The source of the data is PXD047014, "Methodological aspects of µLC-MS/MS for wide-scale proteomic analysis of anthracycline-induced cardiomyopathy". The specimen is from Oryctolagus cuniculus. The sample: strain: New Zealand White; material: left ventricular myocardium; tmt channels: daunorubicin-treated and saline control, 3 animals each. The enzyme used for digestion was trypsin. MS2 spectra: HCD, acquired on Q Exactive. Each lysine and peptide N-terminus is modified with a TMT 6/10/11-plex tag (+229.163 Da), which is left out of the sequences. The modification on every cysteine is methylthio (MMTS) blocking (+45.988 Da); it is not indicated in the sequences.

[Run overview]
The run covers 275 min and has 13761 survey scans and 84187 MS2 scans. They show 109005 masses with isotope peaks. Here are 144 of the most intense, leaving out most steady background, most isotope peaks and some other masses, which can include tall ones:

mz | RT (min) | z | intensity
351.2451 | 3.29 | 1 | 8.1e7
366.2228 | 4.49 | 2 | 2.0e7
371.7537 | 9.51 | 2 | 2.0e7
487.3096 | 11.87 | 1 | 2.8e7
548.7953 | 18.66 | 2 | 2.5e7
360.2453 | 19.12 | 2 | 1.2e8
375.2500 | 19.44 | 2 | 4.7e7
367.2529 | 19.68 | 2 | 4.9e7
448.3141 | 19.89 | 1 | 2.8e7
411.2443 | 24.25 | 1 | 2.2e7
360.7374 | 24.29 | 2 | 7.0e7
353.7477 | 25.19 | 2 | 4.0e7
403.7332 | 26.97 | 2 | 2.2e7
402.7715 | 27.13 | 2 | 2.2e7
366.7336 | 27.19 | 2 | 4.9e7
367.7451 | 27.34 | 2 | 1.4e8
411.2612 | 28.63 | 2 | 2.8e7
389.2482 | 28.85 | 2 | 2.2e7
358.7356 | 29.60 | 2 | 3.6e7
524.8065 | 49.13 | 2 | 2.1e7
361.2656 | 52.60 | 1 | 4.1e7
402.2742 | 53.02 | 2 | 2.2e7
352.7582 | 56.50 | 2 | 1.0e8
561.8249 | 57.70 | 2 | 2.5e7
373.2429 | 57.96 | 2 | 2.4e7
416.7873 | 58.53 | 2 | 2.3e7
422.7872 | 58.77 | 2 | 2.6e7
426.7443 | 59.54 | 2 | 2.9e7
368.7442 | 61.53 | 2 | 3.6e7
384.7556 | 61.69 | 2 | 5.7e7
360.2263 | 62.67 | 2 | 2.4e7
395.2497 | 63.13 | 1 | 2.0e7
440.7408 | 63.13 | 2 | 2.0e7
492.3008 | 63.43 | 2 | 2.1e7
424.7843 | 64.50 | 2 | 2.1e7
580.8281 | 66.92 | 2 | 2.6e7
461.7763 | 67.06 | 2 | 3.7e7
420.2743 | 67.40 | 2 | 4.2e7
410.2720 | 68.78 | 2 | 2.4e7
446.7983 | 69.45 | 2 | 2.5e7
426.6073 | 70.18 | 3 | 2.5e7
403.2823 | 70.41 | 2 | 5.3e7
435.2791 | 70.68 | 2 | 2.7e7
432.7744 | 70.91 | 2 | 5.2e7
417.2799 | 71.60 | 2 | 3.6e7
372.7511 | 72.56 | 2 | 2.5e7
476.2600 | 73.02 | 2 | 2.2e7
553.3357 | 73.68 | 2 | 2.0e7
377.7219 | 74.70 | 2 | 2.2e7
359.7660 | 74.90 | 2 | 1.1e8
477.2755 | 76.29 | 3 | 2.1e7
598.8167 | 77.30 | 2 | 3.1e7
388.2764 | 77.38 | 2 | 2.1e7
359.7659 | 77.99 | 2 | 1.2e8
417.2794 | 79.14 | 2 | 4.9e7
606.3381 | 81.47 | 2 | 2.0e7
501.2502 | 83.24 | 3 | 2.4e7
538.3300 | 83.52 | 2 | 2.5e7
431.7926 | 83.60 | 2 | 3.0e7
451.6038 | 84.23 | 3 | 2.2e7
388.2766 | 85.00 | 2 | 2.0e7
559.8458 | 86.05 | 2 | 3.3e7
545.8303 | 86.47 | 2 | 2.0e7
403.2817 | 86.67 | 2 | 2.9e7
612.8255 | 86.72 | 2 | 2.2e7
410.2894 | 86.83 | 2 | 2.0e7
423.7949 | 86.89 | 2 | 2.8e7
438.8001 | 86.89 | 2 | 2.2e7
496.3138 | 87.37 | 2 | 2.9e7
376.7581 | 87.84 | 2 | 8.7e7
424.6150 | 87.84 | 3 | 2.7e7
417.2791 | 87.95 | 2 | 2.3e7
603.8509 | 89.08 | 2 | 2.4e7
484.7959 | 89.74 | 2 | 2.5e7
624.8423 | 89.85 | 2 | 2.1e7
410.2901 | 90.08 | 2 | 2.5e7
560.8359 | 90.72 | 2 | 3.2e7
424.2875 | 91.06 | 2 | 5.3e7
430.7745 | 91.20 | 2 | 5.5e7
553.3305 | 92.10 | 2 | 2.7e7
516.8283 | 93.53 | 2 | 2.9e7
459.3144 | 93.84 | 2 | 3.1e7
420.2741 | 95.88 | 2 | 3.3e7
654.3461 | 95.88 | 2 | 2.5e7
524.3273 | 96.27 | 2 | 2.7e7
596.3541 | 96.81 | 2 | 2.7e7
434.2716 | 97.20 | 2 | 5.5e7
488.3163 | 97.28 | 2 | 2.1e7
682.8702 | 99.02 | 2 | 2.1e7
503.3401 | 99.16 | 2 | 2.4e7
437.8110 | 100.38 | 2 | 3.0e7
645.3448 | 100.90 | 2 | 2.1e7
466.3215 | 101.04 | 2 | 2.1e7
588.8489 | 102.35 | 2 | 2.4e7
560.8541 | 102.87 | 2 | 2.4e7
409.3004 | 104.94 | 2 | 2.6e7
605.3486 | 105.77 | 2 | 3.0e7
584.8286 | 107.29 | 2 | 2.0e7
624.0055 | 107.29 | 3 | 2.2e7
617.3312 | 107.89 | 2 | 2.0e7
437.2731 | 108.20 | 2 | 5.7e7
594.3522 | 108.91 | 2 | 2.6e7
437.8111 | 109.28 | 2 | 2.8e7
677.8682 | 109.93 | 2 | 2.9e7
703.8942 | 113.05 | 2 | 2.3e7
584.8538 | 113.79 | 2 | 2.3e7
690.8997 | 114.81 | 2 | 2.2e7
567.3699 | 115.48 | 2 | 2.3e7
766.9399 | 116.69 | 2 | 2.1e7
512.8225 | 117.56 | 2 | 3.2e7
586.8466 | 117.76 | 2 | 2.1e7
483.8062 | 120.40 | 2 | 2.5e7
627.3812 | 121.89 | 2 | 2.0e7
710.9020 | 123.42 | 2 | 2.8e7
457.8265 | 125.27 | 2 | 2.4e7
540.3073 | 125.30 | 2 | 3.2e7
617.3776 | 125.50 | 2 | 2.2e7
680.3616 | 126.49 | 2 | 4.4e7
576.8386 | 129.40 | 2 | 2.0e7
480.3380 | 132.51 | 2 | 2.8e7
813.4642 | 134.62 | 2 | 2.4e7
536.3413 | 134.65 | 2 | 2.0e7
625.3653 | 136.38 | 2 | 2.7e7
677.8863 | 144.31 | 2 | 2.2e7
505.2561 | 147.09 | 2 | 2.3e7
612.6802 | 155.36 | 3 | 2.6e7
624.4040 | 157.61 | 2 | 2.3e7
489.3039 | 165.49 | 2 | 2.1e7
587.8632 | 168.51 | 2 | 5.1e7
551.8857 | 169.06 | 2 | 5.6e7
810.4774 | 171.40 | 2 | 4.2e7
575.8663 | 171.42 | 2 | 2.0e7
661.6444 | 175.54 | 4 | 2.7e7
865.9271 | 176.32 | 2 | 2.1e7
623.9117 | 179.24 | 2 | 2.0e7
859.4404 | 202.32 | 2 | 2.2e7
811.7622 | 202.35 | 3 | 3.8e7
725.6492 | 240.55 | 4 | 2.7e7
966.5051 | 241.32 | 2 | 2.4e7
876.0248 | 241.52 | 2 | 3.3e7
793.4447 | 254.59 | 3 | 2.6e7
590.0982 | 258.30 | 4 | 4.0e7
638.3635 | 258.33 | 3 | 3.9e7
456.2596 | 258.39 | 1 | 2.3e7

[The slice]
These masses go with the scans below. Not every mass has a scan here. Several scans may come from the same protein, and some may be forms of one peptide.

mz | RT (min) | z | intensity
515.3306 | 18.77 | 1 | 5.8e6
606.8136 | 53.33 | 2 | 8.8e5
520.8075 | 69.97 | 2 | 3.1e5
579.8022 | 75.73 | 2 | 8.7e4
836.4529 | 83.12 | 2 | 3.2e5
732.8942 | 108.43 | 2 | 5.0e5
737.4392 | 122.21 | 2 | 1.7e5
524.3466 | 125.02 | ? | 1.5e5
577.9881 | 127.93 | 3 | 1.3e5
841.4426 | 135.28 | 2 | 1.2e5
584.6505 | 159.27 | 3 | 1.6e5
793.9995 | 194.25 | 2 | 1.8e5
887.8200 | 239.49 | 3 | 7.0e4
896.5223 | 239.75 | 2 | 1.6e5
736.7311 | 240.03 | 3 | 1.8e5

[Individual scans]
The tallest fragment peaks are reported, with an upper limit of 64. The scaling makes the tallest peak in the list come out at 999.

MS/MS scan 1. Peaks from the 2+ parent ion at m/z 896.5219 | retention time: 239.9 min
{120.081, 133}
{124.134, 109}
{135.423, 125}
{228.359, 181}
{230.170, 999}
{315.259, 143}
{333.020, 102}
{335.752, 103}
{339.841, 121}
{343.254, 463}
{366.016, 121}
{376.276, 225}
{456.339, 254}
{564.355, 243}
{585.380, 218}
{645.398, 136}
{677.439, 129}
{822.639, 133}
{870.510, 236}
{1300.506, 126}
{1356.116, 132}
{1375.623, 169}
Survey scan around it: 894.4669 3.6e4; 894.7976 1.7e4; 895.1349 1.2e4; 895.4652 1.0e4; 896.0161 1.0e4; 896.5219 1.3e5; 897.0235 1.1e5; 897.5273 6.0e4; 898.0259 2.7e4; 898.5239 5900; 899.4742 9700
Candidate: LIEAVDNMLSTK [almost certain]
Protein: EH domain containing 4 (EHD4, G1TA48)
Peak identities:
{120.081, 133} ?
{124.134, 109} ?
{135.423, 125} ?
{228.359, 181} ?
{230.170, 999} tag ion
{315.259, 143} a1
{333.020, 102} ?
{335.752, 103} ?
{339.841, 121} ?
{343.254, 463} b1
{366.016, 121} ?
{376.276, 225} y1
{456.339, 254} b2
{564.355, 243} y3
{585.380, 218} b3
{645.398, 136} ?
{677.439, 129} y4
{822.639, 133} ?
{870.510, 236} b6
{1300.506, 126} ?
{1356.116, 132} ?
{1375.623, 169} ?

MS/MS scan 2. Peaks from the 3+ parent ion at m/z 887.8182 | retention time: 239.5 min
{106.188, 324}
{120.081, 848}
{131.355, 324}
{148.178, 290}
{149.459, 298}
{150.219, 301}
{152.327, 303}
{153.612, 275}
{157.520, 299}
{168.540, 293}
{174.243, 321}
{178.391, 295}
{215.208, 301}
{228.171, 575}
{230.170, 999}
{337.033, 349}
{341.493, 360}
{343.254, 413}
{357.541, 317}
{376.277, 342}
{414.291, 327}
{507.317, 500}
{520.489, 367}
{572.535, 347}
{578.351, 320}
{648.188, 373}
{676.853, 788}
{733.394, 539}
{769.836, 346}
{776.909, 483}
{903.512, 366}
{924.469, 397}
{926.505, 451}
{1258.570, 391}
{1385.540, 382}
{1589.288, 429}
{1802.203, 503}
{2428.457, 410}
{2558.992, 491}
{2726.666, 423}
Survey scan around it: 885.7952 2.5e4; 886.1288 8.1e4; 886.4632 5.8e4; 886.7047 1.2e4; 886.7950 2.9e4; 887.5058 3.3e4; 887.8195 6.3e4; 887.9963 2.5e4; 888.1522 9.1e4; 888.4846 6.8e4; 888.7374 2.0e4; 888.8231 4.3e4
Candidate: LAPRPQSEEDLSALFEAAMK [highly likely]
Protein: Hydroxyacid-oxoacid transhydrogenase, mitochondrial (ADHFE1, G1SUY8)
Peak identities:
{106.188, 324} ?
{120.081, 848} imm F
{131.355, 324} ?
{148.178, 290} ?
{149.459, 298} ?
{150.219, 301} ?
{152.327, 303} ?
{153.612, 275} ?
{157.520, 299} ?
{168.540, 293} ?
{174.243, 321} ?
{178.391, 295} ?
{215.208, 301} ?
{228.171, 575} ?
{230.170, 999} tag ion
{337.033, 349} ?
{341.493, 360} ?
{343.254, 413} b1
{357.541, 317} ?
{376.277, 342} y1
{414.291, 327} b2
{507.317, 500} y2
{520.489, 367} ?
{572.535, 347} ?
{578.351, 320} y3
{648.188, 373} ?
{676.853, 788} b10^2
{733.394, 539} b11^2
{769.836, 346} ?
{776.909, 483} b12^2
{903.512, 366} ?
{924.469, 397} ?
{926.505, 451} ?
{1258.570, 391} ?
{1385.540, 382} ?
{1589.288, 429} ?
{1802.203, 503} ?
{2428.457, 410} ?
{2558.992, 491} ?
{2726.666, 423} ?

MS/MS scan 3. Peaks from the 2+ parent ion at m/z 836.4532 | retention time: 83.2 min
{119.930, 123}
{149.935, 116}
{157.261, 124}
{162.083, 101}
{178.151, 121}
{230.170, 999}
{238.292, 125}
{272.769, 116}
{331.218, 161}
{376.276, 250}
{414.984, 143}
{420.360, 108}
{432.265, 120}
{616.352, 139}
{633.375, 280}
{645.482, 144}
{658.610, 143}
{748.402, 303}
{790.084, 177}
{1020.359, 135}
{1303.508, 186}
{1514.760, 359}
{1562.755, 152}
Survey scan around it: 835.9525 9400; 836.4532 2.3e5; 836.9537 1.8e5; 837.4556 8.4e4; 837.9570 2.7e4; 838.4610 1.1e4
Candidate: TTTSQYQQEK [almost certain]
Protein: Myomesin-1 (MYOM1, G1SVG3)
Peak identities:
{119.930, 123} ?
{149.935, 116} ?
{157.261, 124} ?
{162.083, 101} ?
{178.151, 121} ?
{230.170, 999} tag ion
{238.292, 125} ?
{272.769, 116} ?
{331.218, 161} b1
{376.276, 250} y1
{414.984, 143} ?
{420.360, 108} ?
{432.265, 120} b2
{616.352, 139} y3-17
{633.375, 280} y3
{645.482, 144} ?
{658.610, 143} ?
{748.402, 303} b5
{790.084, 177} ?
{1020.359, 135} ?
{1303.508, 186} ?
{1514.760, 359} ?
{1562.755, 152} ?

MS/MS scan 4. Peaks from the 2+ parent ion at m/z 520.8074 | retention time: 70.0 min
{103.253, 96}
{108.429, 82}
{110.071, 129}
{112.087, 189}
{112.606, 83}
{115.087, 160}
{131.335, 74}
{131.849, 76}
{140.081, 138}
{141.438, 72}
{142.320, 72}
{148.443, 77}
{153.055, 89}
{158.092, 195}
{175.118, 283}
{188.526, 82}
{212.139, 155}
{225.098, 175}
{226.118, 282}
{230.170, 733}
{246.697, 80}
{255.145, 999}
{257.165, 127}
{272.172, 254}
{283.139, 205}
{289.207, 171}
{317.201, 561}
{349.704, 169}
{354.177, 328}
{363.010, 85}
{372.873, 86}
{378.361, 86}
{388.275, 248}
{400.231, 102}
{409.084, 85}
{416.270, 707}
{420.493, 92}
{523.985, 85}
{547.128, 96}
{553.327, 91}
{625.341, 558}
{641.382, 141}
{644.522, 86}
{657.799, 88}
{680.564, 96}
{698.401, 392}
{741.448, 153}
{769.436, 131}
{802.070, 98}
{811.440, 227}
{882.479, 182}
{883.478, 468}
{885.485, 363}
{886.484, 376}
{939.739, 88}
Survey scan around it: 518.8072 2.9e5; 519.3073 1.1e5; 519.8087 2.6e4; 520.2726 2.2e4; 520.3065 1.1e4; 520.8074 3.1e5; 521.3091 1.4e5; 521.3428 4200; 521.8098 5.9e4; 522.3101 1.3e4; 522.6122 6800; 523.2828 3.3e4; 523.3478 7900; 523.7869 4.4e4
Candidate: SVPQGAPR [almost certain]
Protein: Plakophilin-2 (PKP2, A0A5F9CBV1)
Peak identities:
{103.253, 96} ?
{108.429, 82} ?
{110.071, 129} ?
{112.087, 189} imm R-17
{112.606, 83} ?
{115.087, 160} ?
{131.335, 74} ?
{131.849, 76} ?
{140.081, 138} ?
{141.438, 72} ?
{142.320, 72} ?
{148.443, 77} ?
{153.055, 89} ?
{158.092, 195} y1-17
{175.118, 283} y1
{188.526, 82} ?
{212.139, 155} ?
{225.098, 175} ?
{226.118, 282} internal PQ
{230.170, 733} tag ion
{246.697, 80} ?
{255.145, 999} y2-17
{257.165, 127} ?
{272.172, 254} y2
{283.139, 205} internal PQG
{289.207, 171} a1
{317.201, 561} b1
{349.704, 169} ?
{354.177, 328} internal PQGA
{363.010, 85} ?
{372.873, 86} ?
{378.361, 86} ?
{388.275, 248} a2
{400.231, 102} y4
{409.084, 85} ?
{416.270, 707} b2
{420.493, 92} ?
{523.985, 85} ?
{547.128, 96} ?
{553.327, 91} ?
{625.341, 558} y6
{641.382, 141} b4
{644.522, 86} ?
{657.799, 88} ?
{680.564, 96} ?
{698.401, 392} b5
{741.448, 153} a6
{769.436, 131} b6
{802.070, 98} ?
{811.440, 227} ?
{882.479, 182} ?
{883.478, 468} ?
{885.485, 363} ?
{886.484, 376} ?
{939.739, 88} ?

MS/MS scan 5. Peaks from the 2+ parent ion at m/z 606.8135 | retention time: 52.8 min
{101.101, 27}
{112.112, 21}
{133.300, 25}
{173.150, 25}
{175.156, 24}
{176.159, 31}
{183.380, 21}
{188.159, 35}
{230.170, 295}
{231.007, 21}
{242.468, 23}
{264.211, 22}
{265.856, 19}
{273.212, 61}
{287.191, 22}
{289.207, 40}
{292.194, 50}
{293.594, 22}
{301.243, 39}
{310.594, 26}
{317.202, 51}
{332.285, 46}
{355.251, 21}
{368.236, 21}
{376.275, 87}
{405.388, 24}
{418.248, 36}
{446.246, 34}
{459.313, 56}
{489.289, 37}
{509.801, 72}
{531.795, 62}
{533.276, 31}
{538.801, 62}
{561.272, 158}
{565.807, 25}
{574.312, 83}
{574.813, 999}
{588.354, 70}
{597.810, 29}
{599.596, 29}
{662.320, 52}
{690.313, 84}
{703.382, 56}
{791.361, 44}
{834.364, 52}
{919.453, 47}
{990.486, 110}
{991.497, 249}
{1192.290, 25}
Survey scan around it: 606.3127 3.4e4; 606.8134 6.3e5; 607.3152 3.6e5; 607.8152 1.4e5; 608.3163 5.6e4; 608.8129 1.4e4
Candidate: unassigned

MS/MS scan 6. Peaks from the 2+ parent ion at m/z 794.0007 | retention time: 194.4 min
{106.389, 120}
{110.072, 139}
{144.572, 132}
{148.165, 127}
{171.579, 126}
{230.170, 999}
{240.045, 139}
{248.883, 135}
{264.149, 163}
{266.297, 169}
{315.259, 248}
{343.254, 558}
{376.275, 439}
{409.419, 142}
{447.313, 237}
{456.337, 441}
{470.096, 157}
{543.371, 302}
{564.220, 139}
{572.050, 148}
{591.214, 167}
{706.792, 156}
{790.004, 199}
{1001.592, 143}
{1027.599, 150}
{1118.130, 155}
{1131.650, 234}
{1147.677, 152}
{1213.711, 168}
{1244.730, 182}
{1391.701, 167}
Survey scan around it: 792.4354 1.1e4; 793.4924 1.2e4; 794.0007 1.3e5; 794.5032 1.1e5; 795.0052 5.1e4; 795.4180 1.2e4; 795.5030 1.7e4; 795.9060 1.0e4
Candidate: ILSLQNEIAK [almost certain]
Protein: Plakophilin-2 (PKP2, A0A5F9CBV1)
Peak identities:
{106.389, 120} ?
{110.072, 139} ?
{144.572, 132} ?
{148.165, 127} ?
{171.579, 126} ?
{230.170, 999} tag ion
{240.045, 139} ?
{248.883, 135} ?
{264.149, 163} ?
{266.297, 169} ?
{315.259, 248} a1
{343.254, 558} b1
{376.275, 439} y1
{409.419, 142} ?
{447.313, 237} y2
{456.337, 441} b2
{470.096, 157} ?
{543.371, 302} b3
{564.220, 139} ?
{572.050, 148} ?
{591.214, 167} ?
{706.792, 156} ?
{790.004, 199} ?
{1001.592, 143} ?
{1027.599, 150} b7
{1118.130, 155} ?
{1131.650, 234} y8
{1147.677, 152} ?
{1213.711, 168} ?
{1244.730, 182} y9
{1391.701, 167} ?

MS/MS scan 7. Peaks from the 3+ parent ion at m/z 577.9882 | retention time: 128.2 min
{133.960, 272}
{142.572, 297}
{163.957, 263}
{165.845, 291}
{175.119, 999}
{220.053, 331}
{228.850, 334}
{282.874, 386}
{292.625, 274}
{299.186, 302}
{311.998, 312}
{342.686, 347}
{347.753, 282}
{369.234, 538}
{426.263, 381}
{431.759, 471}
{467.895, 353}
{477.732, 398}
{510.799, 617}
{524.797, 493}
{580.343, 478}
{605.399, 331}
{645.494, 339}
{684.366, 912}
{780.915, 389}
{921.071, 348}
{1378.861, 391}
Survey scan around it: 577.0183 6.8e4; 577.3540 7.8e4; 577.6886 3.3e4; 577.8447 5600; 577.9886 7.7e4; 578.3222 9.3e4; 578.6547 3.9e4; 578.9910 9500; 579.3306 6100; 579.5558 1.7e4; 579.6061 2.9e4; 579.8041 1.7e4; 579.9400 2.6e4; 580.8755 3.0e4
Candidate: GRPGPAPWPPESVR [more likely than not]
Protein: Plakophilin-2 (PKP2, A0A5F9CBV1), if the peptide is right
Peak identities:
{133.960, 272} ?
{142.572, 297} ?
{163.957, 263} ?
{165.845, 291} ?
{175.119, 999} y1
{220.053, 331} ?
{228.850, 334} ?
{282.874, 386} ?
{292.625, 274} ?
{299.186, 302} b4^2
{311.998, 312} ?
{342.686, 347} y6^2
{347.753, 282} ?
{369.234, 538} ?
{426.263, 381} b2-17
{431.759, 471} b7^2
{467.895, 353} ?
{477.732, 398} ?
{510.799, 617} ?
{524.797, 493} b8^2
{580.343, 478} b4-17
{605.399, 331} ?
{645.494, 339} ?
{684.366, 912} y6
{780.915, 389} ?
{921.071, 348} ?
{1378.861, 391} ?

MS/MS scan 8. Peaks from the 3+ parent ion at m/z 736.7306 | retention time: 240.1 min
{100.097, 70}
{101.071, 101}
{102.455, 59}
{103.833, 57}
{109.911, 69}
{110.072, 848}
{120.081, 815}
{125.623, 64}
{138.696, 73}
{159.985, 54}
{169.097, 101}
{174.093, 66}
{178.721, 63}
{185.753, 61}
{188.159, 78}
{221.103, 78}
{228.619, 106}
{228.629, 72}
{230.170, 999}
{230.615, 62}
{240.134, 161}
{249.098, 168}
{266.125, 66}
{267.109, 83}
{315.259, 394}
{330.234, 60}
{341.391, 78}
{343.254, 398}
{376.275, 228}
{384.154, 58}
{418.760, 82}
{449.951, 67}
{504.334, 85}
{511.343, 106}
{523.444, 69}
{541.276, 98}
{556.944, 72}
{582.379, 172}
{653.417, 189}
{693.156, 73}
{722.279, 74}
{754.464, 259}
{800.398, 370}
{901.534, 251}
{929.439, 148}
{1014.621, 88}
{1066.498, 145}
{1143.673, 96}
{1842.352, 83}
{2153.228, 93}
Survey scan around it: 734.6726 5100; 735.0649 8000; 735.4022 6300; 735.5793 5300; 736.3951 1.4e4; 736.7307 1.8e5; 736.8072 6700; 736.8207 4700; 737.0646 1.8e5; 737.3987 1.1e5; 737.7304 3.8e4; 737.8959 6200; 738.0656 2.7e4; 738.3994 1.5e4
Candidate: IPAAATFIQHECFQK [almost certain]
Protein: Plakophilin-2 (PKP2, A0A5F9CBV1)
Peak identities:
{100.097, 70} ?
{101.071, 101} imm Q
{102.455, 59} ?
{103.833, 57} ?
{109.911, 69} ?
{110.072, 848} imm H
{120.081, 815} imm F
{125.623, 64} ?
{138.696, 73} ?
{159.985, 54} ?
{169.097, 101} internal PA
{174.093, 66} ?
{178.721, 63} ?
{185.753, 61} ?
{188.159, 78} ?
{221.103, 78} ?
{228.619, 106} ?
{228.629, 72} ?
{230.170, 999} tag ion
{230.615, 62} ?
{240.134, 161} internal PAA
{249.098, 168} internal HE-18
{266.125, 66} internal QH
{267.109, 83} internal HE
{315.259, 394} a1
{330.234, 60} ?
{341.391, 78} ?
{343.254, 398} b1
{376.275, 228} y1
{384.154, 58} ?
{418.760, 82} ?
{449.951, 67} ?
{504.334, 85} y2
{511.343, 106} b3
{523.444, 69} ?
{541.276, 98} ?
{556.944, 72} ?
{582.379, 172} b4
{653.417, 189} b5
{693.156, 73} ?
{722.279, 74} ?
{754.464, 259} b6
{800.398, 370} y4
{901.534, 251} b7
{929.439, 148} y5
{1014.621, 88} b8
{1066.498, 145} y6
{1143.673, 96} ?
{1842.352, 83} ?
{2153.228, 93} ?

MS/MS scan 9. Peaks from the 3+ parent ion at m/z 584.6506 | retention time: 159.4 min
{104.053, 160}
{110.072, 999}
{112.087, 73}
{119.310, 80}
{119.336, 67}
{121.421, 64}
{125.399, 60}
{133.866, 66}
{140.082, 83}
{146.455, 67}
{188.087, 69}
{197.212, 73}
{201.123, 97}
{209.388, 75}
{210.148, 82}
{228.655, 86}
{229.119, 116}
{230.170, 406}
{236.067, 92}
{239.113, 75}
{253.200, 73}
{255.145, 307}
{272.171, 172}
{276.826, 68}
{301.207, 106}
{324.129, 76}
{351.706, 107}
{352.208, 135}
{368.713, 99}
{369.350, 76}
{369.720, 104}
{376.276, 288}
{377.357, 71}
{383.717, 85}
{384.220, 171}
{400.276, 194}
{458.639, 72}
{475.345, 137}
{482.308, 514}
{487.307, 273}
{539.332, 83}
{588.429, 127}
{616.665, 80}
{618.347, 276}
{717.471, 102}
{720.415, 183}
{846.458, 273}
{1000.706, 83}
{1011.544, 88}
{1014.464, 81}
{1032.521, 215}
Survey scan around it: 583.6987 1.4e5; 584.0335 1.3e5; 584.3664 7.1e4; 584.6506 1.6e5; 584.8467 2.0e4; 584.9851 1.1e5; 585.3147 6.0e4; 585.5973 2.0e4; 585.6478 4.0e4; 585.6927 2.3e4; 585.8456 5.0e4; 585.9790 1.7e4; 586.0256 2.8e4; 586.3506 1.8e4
Candidate: AVSMLDADHTPLPR [almost certain]
Protein: Plakophilin-2 (PKP2, A0A5F9CBV1)
Peak identities:
{104.053, 160} imm M
{110.072, 999} imm H
{112.087, 73} imm R-17
{119.310, 80} ?
{119.336, 67} ?
{121.421, 64} ?
{125.399, 60} ?
{133.866, 66} ?
{140.082, 83} ?
{146.455, 67} ?
{188.087, 69} ?
{197.212, 73} ?
{201.123, 97} internal LD-28
{209.388, 75} ?
{210.148, 82} ?
{228.655, 86} ?
{229.119, 116} internal LD
{230.170, 406} tag ion
{236.067, 92} ?
{239.113, 75} internal HT
{253.200, 73} ?
{255.145, 307} y2-17
{272.171, 172} y2
{276.826, 68} ?
{301.207, 106} b1
{324.129, 76} internal ADH
{351.706, 107} y6-18^2
{352.208, 135} ?
{368.713, 99} ?
{369.350, 76} ?
{369.720, 104} ?
{376.276, 288} ?
{377.357, 71} ?
{383.717, 85} ?
{384.220, 171} ?
{400.276, 194} b2
{458.639, 72} ?
{475.345, 137} ?
{482.308, 514} y4
{487.307, 273} b3
{539.332, 83} ?
{588.429, 127} ?
{616.665, 80} ?
{618.347, 276} b4
{717.471, 102} ?
{720.415, 183} y6
{846.458, 273} b6
{1000.706, 83} ?
{1011.544, 88} ?
{1014.464, 81} ?
{1032.521, 215} b8

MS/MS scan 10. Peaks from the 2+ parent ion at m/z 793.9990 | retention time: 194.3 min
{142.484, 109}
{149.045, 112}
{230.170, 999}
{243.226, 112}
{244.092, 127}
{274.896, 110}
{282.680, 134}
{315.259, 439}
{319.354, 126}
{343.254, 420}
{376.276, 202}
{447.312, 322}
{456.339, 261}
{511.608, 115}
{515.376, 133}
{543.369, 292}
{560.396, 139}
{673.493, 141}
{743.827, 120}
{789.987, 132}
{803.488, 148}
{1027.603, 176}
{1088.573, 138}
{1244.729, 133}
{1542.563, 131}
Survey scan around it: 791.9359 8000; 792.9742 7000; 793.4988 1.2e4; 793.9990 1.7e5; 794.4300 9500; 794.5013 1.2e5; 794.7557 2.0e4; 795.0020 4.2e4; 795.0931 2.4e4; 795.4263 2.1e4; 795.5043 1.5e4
The same precursor as scan 6 and at about the same time. The peaks in common include that scan's b1, b2, b3, b7, y1, y2 and y9.
Candidate: ILSLQNEIAK [almost certain]
Protein: Plakophilin-2 (PKP2, A0A5F9CBV1)
Peak identities:
{142.484, 109} ?
{149.045, 112} ?
{230.170, 999} tag ion
{243.226, 112} ?
{244.092, 127} internal NE
{274.896, 110} ?
{282.680, 134} ?
{315.259, 439} a1
{319.354, 126} ?
{343.254, 420} b1
{376.276, 202} y1
{447.312, 322} y2
{456.339, 261} b2
{511.608, 115} ?
{515.376, 133} a3
{543.369, 292} b3
{560.396, 139} y3
{673.493, 141} ?
{743.827, 120} ?
{789.987, 132} ?
{803.488, 148} y5
{1027.603, 176} b7
{1088.573, 138} ?
{1244.729, 133} y9
{1542.563, 131} ?

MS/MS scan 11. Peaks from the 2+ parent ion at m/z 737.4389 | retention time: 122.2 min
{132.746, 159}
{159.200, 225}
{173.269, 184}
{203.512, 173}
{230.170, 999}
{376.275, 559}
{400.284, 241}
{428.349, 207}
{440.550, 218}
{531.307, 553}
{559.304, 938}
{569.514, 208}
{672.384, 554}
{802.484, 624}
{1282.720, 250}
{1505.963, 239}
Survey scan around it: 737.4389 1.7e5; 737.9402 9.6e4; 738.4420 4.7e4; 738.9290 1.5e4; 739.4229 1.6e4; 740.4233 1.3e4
Candidate: SNQIPTEVK [highly likely]
Protein: FUN14 domain-containing protein 2 (FUNDC2, G1TTS1)
Peak identities:
{132.746, 159} ?
{159.200, 225} ?
{173.269, 184} ?
{203.512, 173} ?
{230.170, 999} tag ion
{376.275, 559} y1
{400.284, 241} ?
{428.349, 207} ?
{440.550, 218} ?
{531.307, 553} a3
{559.304, 938} b3
{569.514, 208} ?
{672.384, 554} b4
{802.484, 624} y5
{1282.720, 250} ?
{1505.963, 239} ?

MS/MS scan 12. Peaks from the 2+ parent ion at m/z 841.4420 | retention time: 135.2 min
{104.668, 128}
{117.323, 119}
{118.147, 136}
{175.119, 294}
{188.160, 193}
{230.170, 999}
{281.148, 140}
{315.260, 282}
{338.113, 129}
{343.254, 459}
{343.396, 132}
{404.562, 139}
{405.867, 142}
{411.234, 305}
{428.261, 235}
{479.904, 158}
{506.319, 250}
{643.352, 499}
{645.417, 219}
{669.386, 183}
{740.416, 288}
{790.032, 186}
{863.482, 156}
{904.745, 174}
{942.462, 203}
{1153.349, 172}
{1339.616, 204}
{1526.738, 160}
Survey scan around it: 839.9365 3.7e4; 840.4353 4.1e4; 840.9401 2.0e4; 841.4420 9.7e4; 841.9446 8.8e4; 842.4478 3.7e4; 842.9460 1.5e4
Candidate: LYYAPSDSQPGVR [almost certain]
Protein: Plakophilin-2 (PKP2, A0A5F9CBV1)
Peak identities:
{104.668, 128} ?
{117.323, 119} ?
{118.147, 136} ?
{175.119, 294} y1
{188.160, 193} ?
{230.170, 999} tag ion
{281.148, 140} ?
{315.260, 282} a1
{338.113, 129} ?
{343.254, 459} b1
{343.396, 132} ?
{404.562, 139} ?
{405.867, 142} ?
{411.234, 305} y4-17
{428.261, 235} y4
{479.904, 158} ?
{506.319, 250} b2
{643.352, 499} y6
{645.417, 219} ?
{669.386, 183} b3
{740.416, 288} b4
{790.032, 186} ?
{863.482, 156} ?
{904.745, 174} ?
{942.462, 203} y9
{1153.349, 172} ?
{1339.616, 204} y12
{1526.738, 160} ?

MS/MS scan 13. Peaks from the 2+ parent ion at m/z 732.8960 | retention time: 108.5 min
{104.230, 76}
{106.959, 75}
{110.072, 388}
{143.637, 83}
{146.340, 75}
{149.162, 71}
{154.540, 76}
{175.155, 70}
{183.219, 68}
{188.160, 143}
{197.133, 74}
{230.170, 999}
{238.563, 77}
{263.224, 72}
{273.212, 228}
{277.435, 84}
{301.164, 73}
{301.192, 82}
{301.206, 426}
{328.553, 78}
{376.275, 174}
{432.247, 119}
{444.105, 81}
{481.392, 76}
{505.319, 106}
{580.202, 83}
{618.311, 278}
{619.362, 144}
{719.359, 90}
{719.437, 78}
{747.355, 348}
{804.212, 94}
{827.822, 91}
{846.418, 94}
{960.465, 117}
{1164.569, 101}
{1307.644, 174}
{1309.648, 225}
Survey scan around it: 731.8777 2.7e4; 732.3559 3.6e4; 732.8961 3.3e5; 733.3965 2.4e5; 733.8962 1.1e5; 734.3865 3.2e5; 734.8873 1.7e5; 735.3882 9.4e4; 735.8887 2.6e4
Candidate: AMADEVNEK [almost certain]
Protein: Caveolin-1 (CAV1, Q09YN6)
Peak identities:
{104.230, 76} ?
{106.959, 75} ?
{110.072, 388} ?
{143.637, 83} ?
{146.340, 75} ?
{149.162, 71} ?
{154.540, 76} ?
{175.155, 70} ?
{183.219, 68} ?
{188.160, 143} ?
{197.133, 74} ?
{230.170, 999} tag ion
{238.563, 77} ?
{263.224, 72} ?
{273.212, 228} a1
{277.435, 84} ?
{301.164, 73} ?
{301.192, 82} ?
{301.206, 426} b1
{328.553, 78} ?
{376.275, 174} y1
{432.247, 119} b2
{444.105, 81} ?
{481.392, 76} ?
{505.319, 106} y2
{580.202, 83} ?
{618.311, 278} b4
{619.362, 144} y3
{719.359, 90} a5
{719.437, 78} ?
{747.355, 348} b5
{804.212, 94} ?
{827.822, 91} ?
{846.418, 94} b6
{960.465, 117} b7
{1164.569, 101} y8
{1307.644, 174} ?
{1309.648, 225} ?

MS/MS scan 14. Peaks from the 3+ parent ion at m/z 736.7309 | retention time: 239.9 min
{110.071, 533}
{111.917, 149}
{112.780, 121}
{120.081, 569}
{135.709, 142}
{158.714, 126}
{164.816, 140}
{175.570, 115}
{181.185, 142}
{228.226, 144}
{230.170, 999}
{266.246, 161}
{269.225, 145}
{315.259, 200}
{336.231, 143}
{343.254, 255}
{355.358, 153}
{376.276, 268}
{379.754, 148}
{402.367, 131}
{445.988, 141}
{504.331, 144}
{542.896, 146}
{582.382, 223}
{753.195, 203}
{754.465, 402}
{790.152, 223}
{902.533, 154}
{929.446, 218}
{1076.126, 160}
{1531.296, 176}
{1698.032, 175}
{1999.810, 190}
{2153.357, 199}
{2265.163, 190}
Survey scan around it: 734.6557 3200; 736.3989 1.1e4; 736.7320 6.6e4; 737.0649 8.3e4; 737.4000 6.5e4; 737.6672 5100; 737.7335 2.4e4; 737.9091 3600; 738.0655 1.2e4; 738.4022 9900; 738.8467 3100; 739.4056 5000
Same precursor as scan 8 and at about the same time. The peaks in common include that scan's b1, b4, b6, y1, y2 and y5.
Candidate: IPAAATFIQHECFQK [highly likely]
Protein: Plakophilin-2 (PKP2, A0A5F9CBV1)
Peak identities:
{110.071, 533} imm H
{111.917, 149} ?
{112.780, 121} ?
{120.081, 569} imm F
{135.709, 142} ?
{158.714, 126} ?
{164.816, 140} ?
{175.570, 115} ?
{181.185, 142} ?
{228.226, 144} ?
{230.170, 999} tag ion
{266.246, 161} ?
{269.225, 145} ?
{315.259, 200} a1
{336.231, 143} ?
{343.254, 255} b1
{355.358, 153} ?
{376.276, 268} y1
{379.754, 148} ?
{402.367, 131} ?
{445.988, 141} ?
{504.331, 144} y2
{542.896, 146} ?
{582.382, 223} b4
{753.195, 203} ?
{754.465, 402} b6
{790.152, 223} ?
{902.533, 154} ?
{929.446, 218} y5
{1076.126, 160} ?
{1531.296, 176} ?
{1698.032, 175} ?
{1999.810, 190} ?
{2153.357, 199} ?
{2265.163, 190} ?

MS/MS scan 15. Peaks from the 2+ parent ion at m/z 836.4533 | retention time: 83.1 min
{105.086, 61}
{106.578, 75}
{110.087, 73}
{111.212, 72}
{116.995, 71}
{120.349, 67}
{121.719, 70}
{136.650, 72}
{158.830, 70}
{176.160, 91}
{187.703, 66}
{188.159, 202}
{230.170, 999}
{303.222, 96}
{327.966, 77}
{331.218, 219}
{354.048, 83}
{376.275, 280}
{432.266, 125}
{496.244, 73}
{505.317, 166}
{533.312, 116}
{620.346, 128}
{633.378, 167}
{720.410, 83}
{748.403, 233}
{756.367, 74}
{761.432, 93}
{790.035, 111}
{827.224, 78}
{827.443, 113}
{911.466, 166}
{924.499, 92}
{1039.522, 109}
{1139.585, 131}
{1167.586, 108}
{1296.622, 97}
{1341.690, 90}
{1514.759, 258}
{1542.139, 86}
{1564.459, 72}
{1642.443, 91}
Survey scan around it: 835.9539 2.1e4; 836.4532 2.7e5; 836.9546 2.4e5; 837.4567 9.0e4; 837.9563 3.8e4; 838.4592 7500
The same precursor as scan 3 and at about the same time. Recurring here: that scan's b1, b2, b5, y1 and y3.
Candidate: TTTSQYQQEK [almost certain]
Protein: Myomesin-1 (MYOM1, G1SVG3)
Peak identities:
{105.086, 61} ?
{106.578, 75} ?
{110.087, 73} ?
{111.212, 72} ?
{116.995, 71} ?
{120.349, 67} ?
{121.719, 70} ?
{136.650, 72} ?
{158.830, 70} ?
{176.160, 91} ?
{187.703, 66} ?
{188.159, 202} ?
{230.170, 999} tag ion
{303.222, 96} a1
{327.966, 77} ?
{331.218, 219} b1
{354.048, 83} ?
{376.275, 280} y1
{432.266, 125} b2
{496.244, 73} ?
{505.317, 166} y2
{533.312, 116} b3
{620.346, 128} b4
{633.378, 167} y3
{720.410, 83} a5
{748.403, 233} b5
{756.367, 74} ?
{761.432, 93} y4
{790.035, 111} ?
{827.224, 78} ?
{827.443, 113} precursor-18^2
{911.466, 166} b6
{924.499, 92} y5
{1039.522, 109} b7
{1139.585, 131} y7
{1167.586, 108} b8
{1296.622, 97} b9
{1341.690, 90} y9
{1514.759, 258} ?
{1542.139, 86} ?
{1564.459, 72} ?
{1642.443, 91} ?

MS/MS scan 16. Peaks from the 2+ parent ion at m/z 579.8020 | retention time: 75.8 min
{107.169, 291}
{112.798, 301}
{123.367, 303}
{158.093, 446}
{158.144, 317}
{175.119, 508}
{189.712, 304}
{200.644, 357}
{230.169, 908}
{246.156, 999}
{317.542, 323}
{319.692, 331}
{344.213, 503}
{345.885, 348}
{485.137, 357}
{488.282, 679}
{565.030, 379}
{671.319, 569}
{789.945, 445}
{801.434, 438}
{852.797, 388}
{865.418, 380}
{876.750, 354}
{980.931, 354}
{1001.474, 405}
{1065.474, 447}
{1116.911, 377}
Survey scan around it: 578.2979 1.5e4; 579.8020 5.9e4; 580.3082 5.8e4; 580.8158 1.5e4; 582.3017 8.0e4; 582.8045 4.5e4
Candidate: NPDDIEAR [almost certain]
Protein: Hydroxyacid-oxoacid transhydrogenase, mitochondrial (ADHFE1, G1SUY8)
Peak identities:
{107.169, 291} ?
{112.798, 301} ?
{123.367, 303} ?
{158.093, 446} y1-17
{158.144, 317} ?
{175.119, 508} y1
{189.712, 304} ?
{200.644, 357} ?
{230.169, 908} tag ion
{246.156, 999} y2
{317.542, 323} ?
{319.692, 331} ?
{344.213, 503} b1
{345.885, 348} ?
{485.137, 357} ?
{488.282, 679} y4
{565.030, 379} ?
{671.319, 569} b4
{789.945, 445} ?
{801.434, 438} ?
{852.797, 388} ?
{865.418, 380} ?
{876.750, 354} ?
{980.931, 354} ?
{1001.474, 405} ?
{1065.474, 447} ?
{1116.911, 377} ?

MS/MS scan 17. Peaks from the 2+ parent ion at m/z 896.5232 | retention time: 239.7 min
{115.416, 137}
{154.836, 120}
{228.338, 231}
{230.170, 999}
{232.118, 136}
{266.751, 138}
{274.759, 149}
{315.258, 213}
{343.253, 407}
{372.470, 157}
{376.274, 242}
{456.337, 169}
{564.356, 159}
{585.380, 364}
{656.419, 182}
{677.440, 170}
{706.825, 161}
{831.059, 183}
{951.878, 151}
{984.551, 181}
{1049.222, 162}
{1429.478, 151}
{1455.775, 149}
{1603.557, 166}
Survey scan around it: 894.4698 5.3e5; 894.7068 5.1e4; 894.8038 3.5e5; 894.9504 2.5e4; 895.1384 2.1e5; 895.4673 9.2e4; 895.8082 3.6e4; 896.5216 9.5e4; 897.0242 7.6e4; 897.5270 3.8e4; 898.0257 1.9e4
Same precursor as scan 1 and at about the same time. The peaks in common include that scan's b1, b2, b3, y1, y3 and y4.
Candidate: LIEAVDNMLSTK [almost certain]
Protein: EH domain containing 4 (EHD4, G1TA48)
Peak identities:
{115.416, 137} ?
{154.836, 120} ?
{228.338, 231} ?
{230.170, 999} tag ion
{232.118, 136} ?
{266.751, 138} ?
{274.759, 149} ?
{315.258, 213} a1
{343.253, 407} b1
{372.470, 157} ?
{376.274, 242} y1
{456.337, 169} b2
{564.356, 159} y3
{585.380, 364} b3
{656.419, 182} b4
{677.440, 170} y4
{706.825, 161} ?
{831.059, 183} ?
{951.878, 151} ?
{984.551, 181} b7
{1049.222, 162} ?
{1429.478, 151} ?
{1455.775, 149} ?
{1603.557, 166} ?

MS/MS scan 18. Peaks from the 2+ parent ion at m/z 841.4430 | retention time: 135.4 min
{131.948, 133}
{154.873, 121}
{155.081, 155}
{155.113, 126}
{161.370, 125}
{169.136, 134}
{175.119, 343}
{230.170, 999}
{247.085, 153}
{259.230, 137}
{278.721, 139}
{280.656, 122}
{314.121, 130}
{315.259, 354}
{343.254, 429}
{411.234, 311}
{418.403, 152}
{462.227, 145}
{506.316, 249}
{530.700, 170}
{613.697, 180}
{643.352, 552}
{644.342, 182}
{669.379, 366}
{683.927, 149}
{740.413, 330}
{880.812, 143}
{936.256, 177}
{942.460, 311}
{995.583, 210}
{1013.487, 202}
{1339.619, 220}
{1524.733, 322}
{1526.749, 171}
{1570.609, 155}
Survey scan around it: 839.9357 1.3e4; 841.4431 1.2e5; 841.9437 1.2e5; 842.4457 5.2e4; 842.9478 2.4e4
Same precursor as scan 12 and at about the same time. The peaks in common include scan 12's b1, b2, b3, b4, y1, y6, y9 and y12.
Candidate: LYYAPSDSQPGVR [almost certain]
Protein: Plakophilin-2 (PKP2, A0A5F9CBV1)
Peak identities:
{131.948, 133} ?
{154.873, 121} ?
{155.081, 155} internal PG
{155.113, 126} ?
{161.370, 125} ?
{169.136, 134} ?
{175.119, 343} y1
{230.170, 999} tag ion
{247.085, 153} ?
{259.230, 137} ?
{278.721, 139} ?
{280.656, 122} ?
{314.121, 130} ?
{315.259, 354} a1
{343.254, 429} b1
{411.234, 311} y4-17
{418.403, 152} ?
{462.227, 145} ?
{506.316, 249} b2
{530.700, 170} ?
{613.697, 180} ?
{643.352, 552} y6
{644.342, 182} ?
{669.379, 366} b3
{683.927, 149} ?
{740.413, 330} b4
{880.812, 143} ?
{936.256, 177} ?
{942.460, 311} y9
{995.583, 210} ?
{1013.487, 202} y10
{1339.619, 220} y12
{1524.733, 322} ?
{1526.749, 171} ?
{1570.609, 155} ?

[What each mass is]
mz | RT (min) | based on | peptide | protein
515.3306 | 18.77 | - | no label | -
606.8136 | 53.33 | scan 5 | no label | -
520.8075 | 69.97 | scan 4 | SVPQGAPR | PKP2
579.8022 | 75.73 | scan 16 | NPDDIEAR | ADHFE1
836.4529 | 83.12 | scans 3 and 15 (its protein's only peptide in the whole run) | TTTSQYQQEK | MYOM1 (rests on one peptide)
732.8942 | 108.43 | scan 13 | AMADEVNEK | CAV1
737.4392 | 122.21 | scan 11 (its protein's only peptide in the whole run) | SNQIPTEVK | FUNDC2 (rests on one peptide)
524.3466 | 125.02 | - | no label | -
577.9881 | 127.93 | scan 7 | GRPGPAPWPPESVR (uncertain) | PKP2, if the peptide is right
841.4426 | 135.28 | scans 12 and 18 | LYYAPSDSQPGVR | PKP2
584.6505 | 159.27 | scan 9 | AVSMLDADHTPLPR | PKP2
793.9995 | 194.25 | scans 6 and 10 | ILSLQNEIAK | PKP2
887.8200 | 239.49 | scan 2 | LAPRPQSEEDLSALFEAAMK | ADHFE1
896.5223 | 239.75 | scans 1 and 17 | LIEAVDNMLSTK | EHD4
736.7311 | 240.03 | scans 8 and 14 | IPAAATFIQHECFQK | PKP2

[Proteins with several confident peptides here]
- Scans 2 and 16: 2 peptides of Hydroxyacid-oxoacid transhydrogenase, mitochondrial (ADHFE1, G1SUY8). These scans cover residues 252-259 and 374-393 of its 395 residues.
- Scans 4, 6, 8, 9, 10, 12, 14 and 18: 5 peptides of Plakophilin-2 (PKP2, A0A5F9CBV1). These scans cover residues 115-127, 142-149, 292-320 and 651-660 of its 773 residues. Scan 7 may belong here too.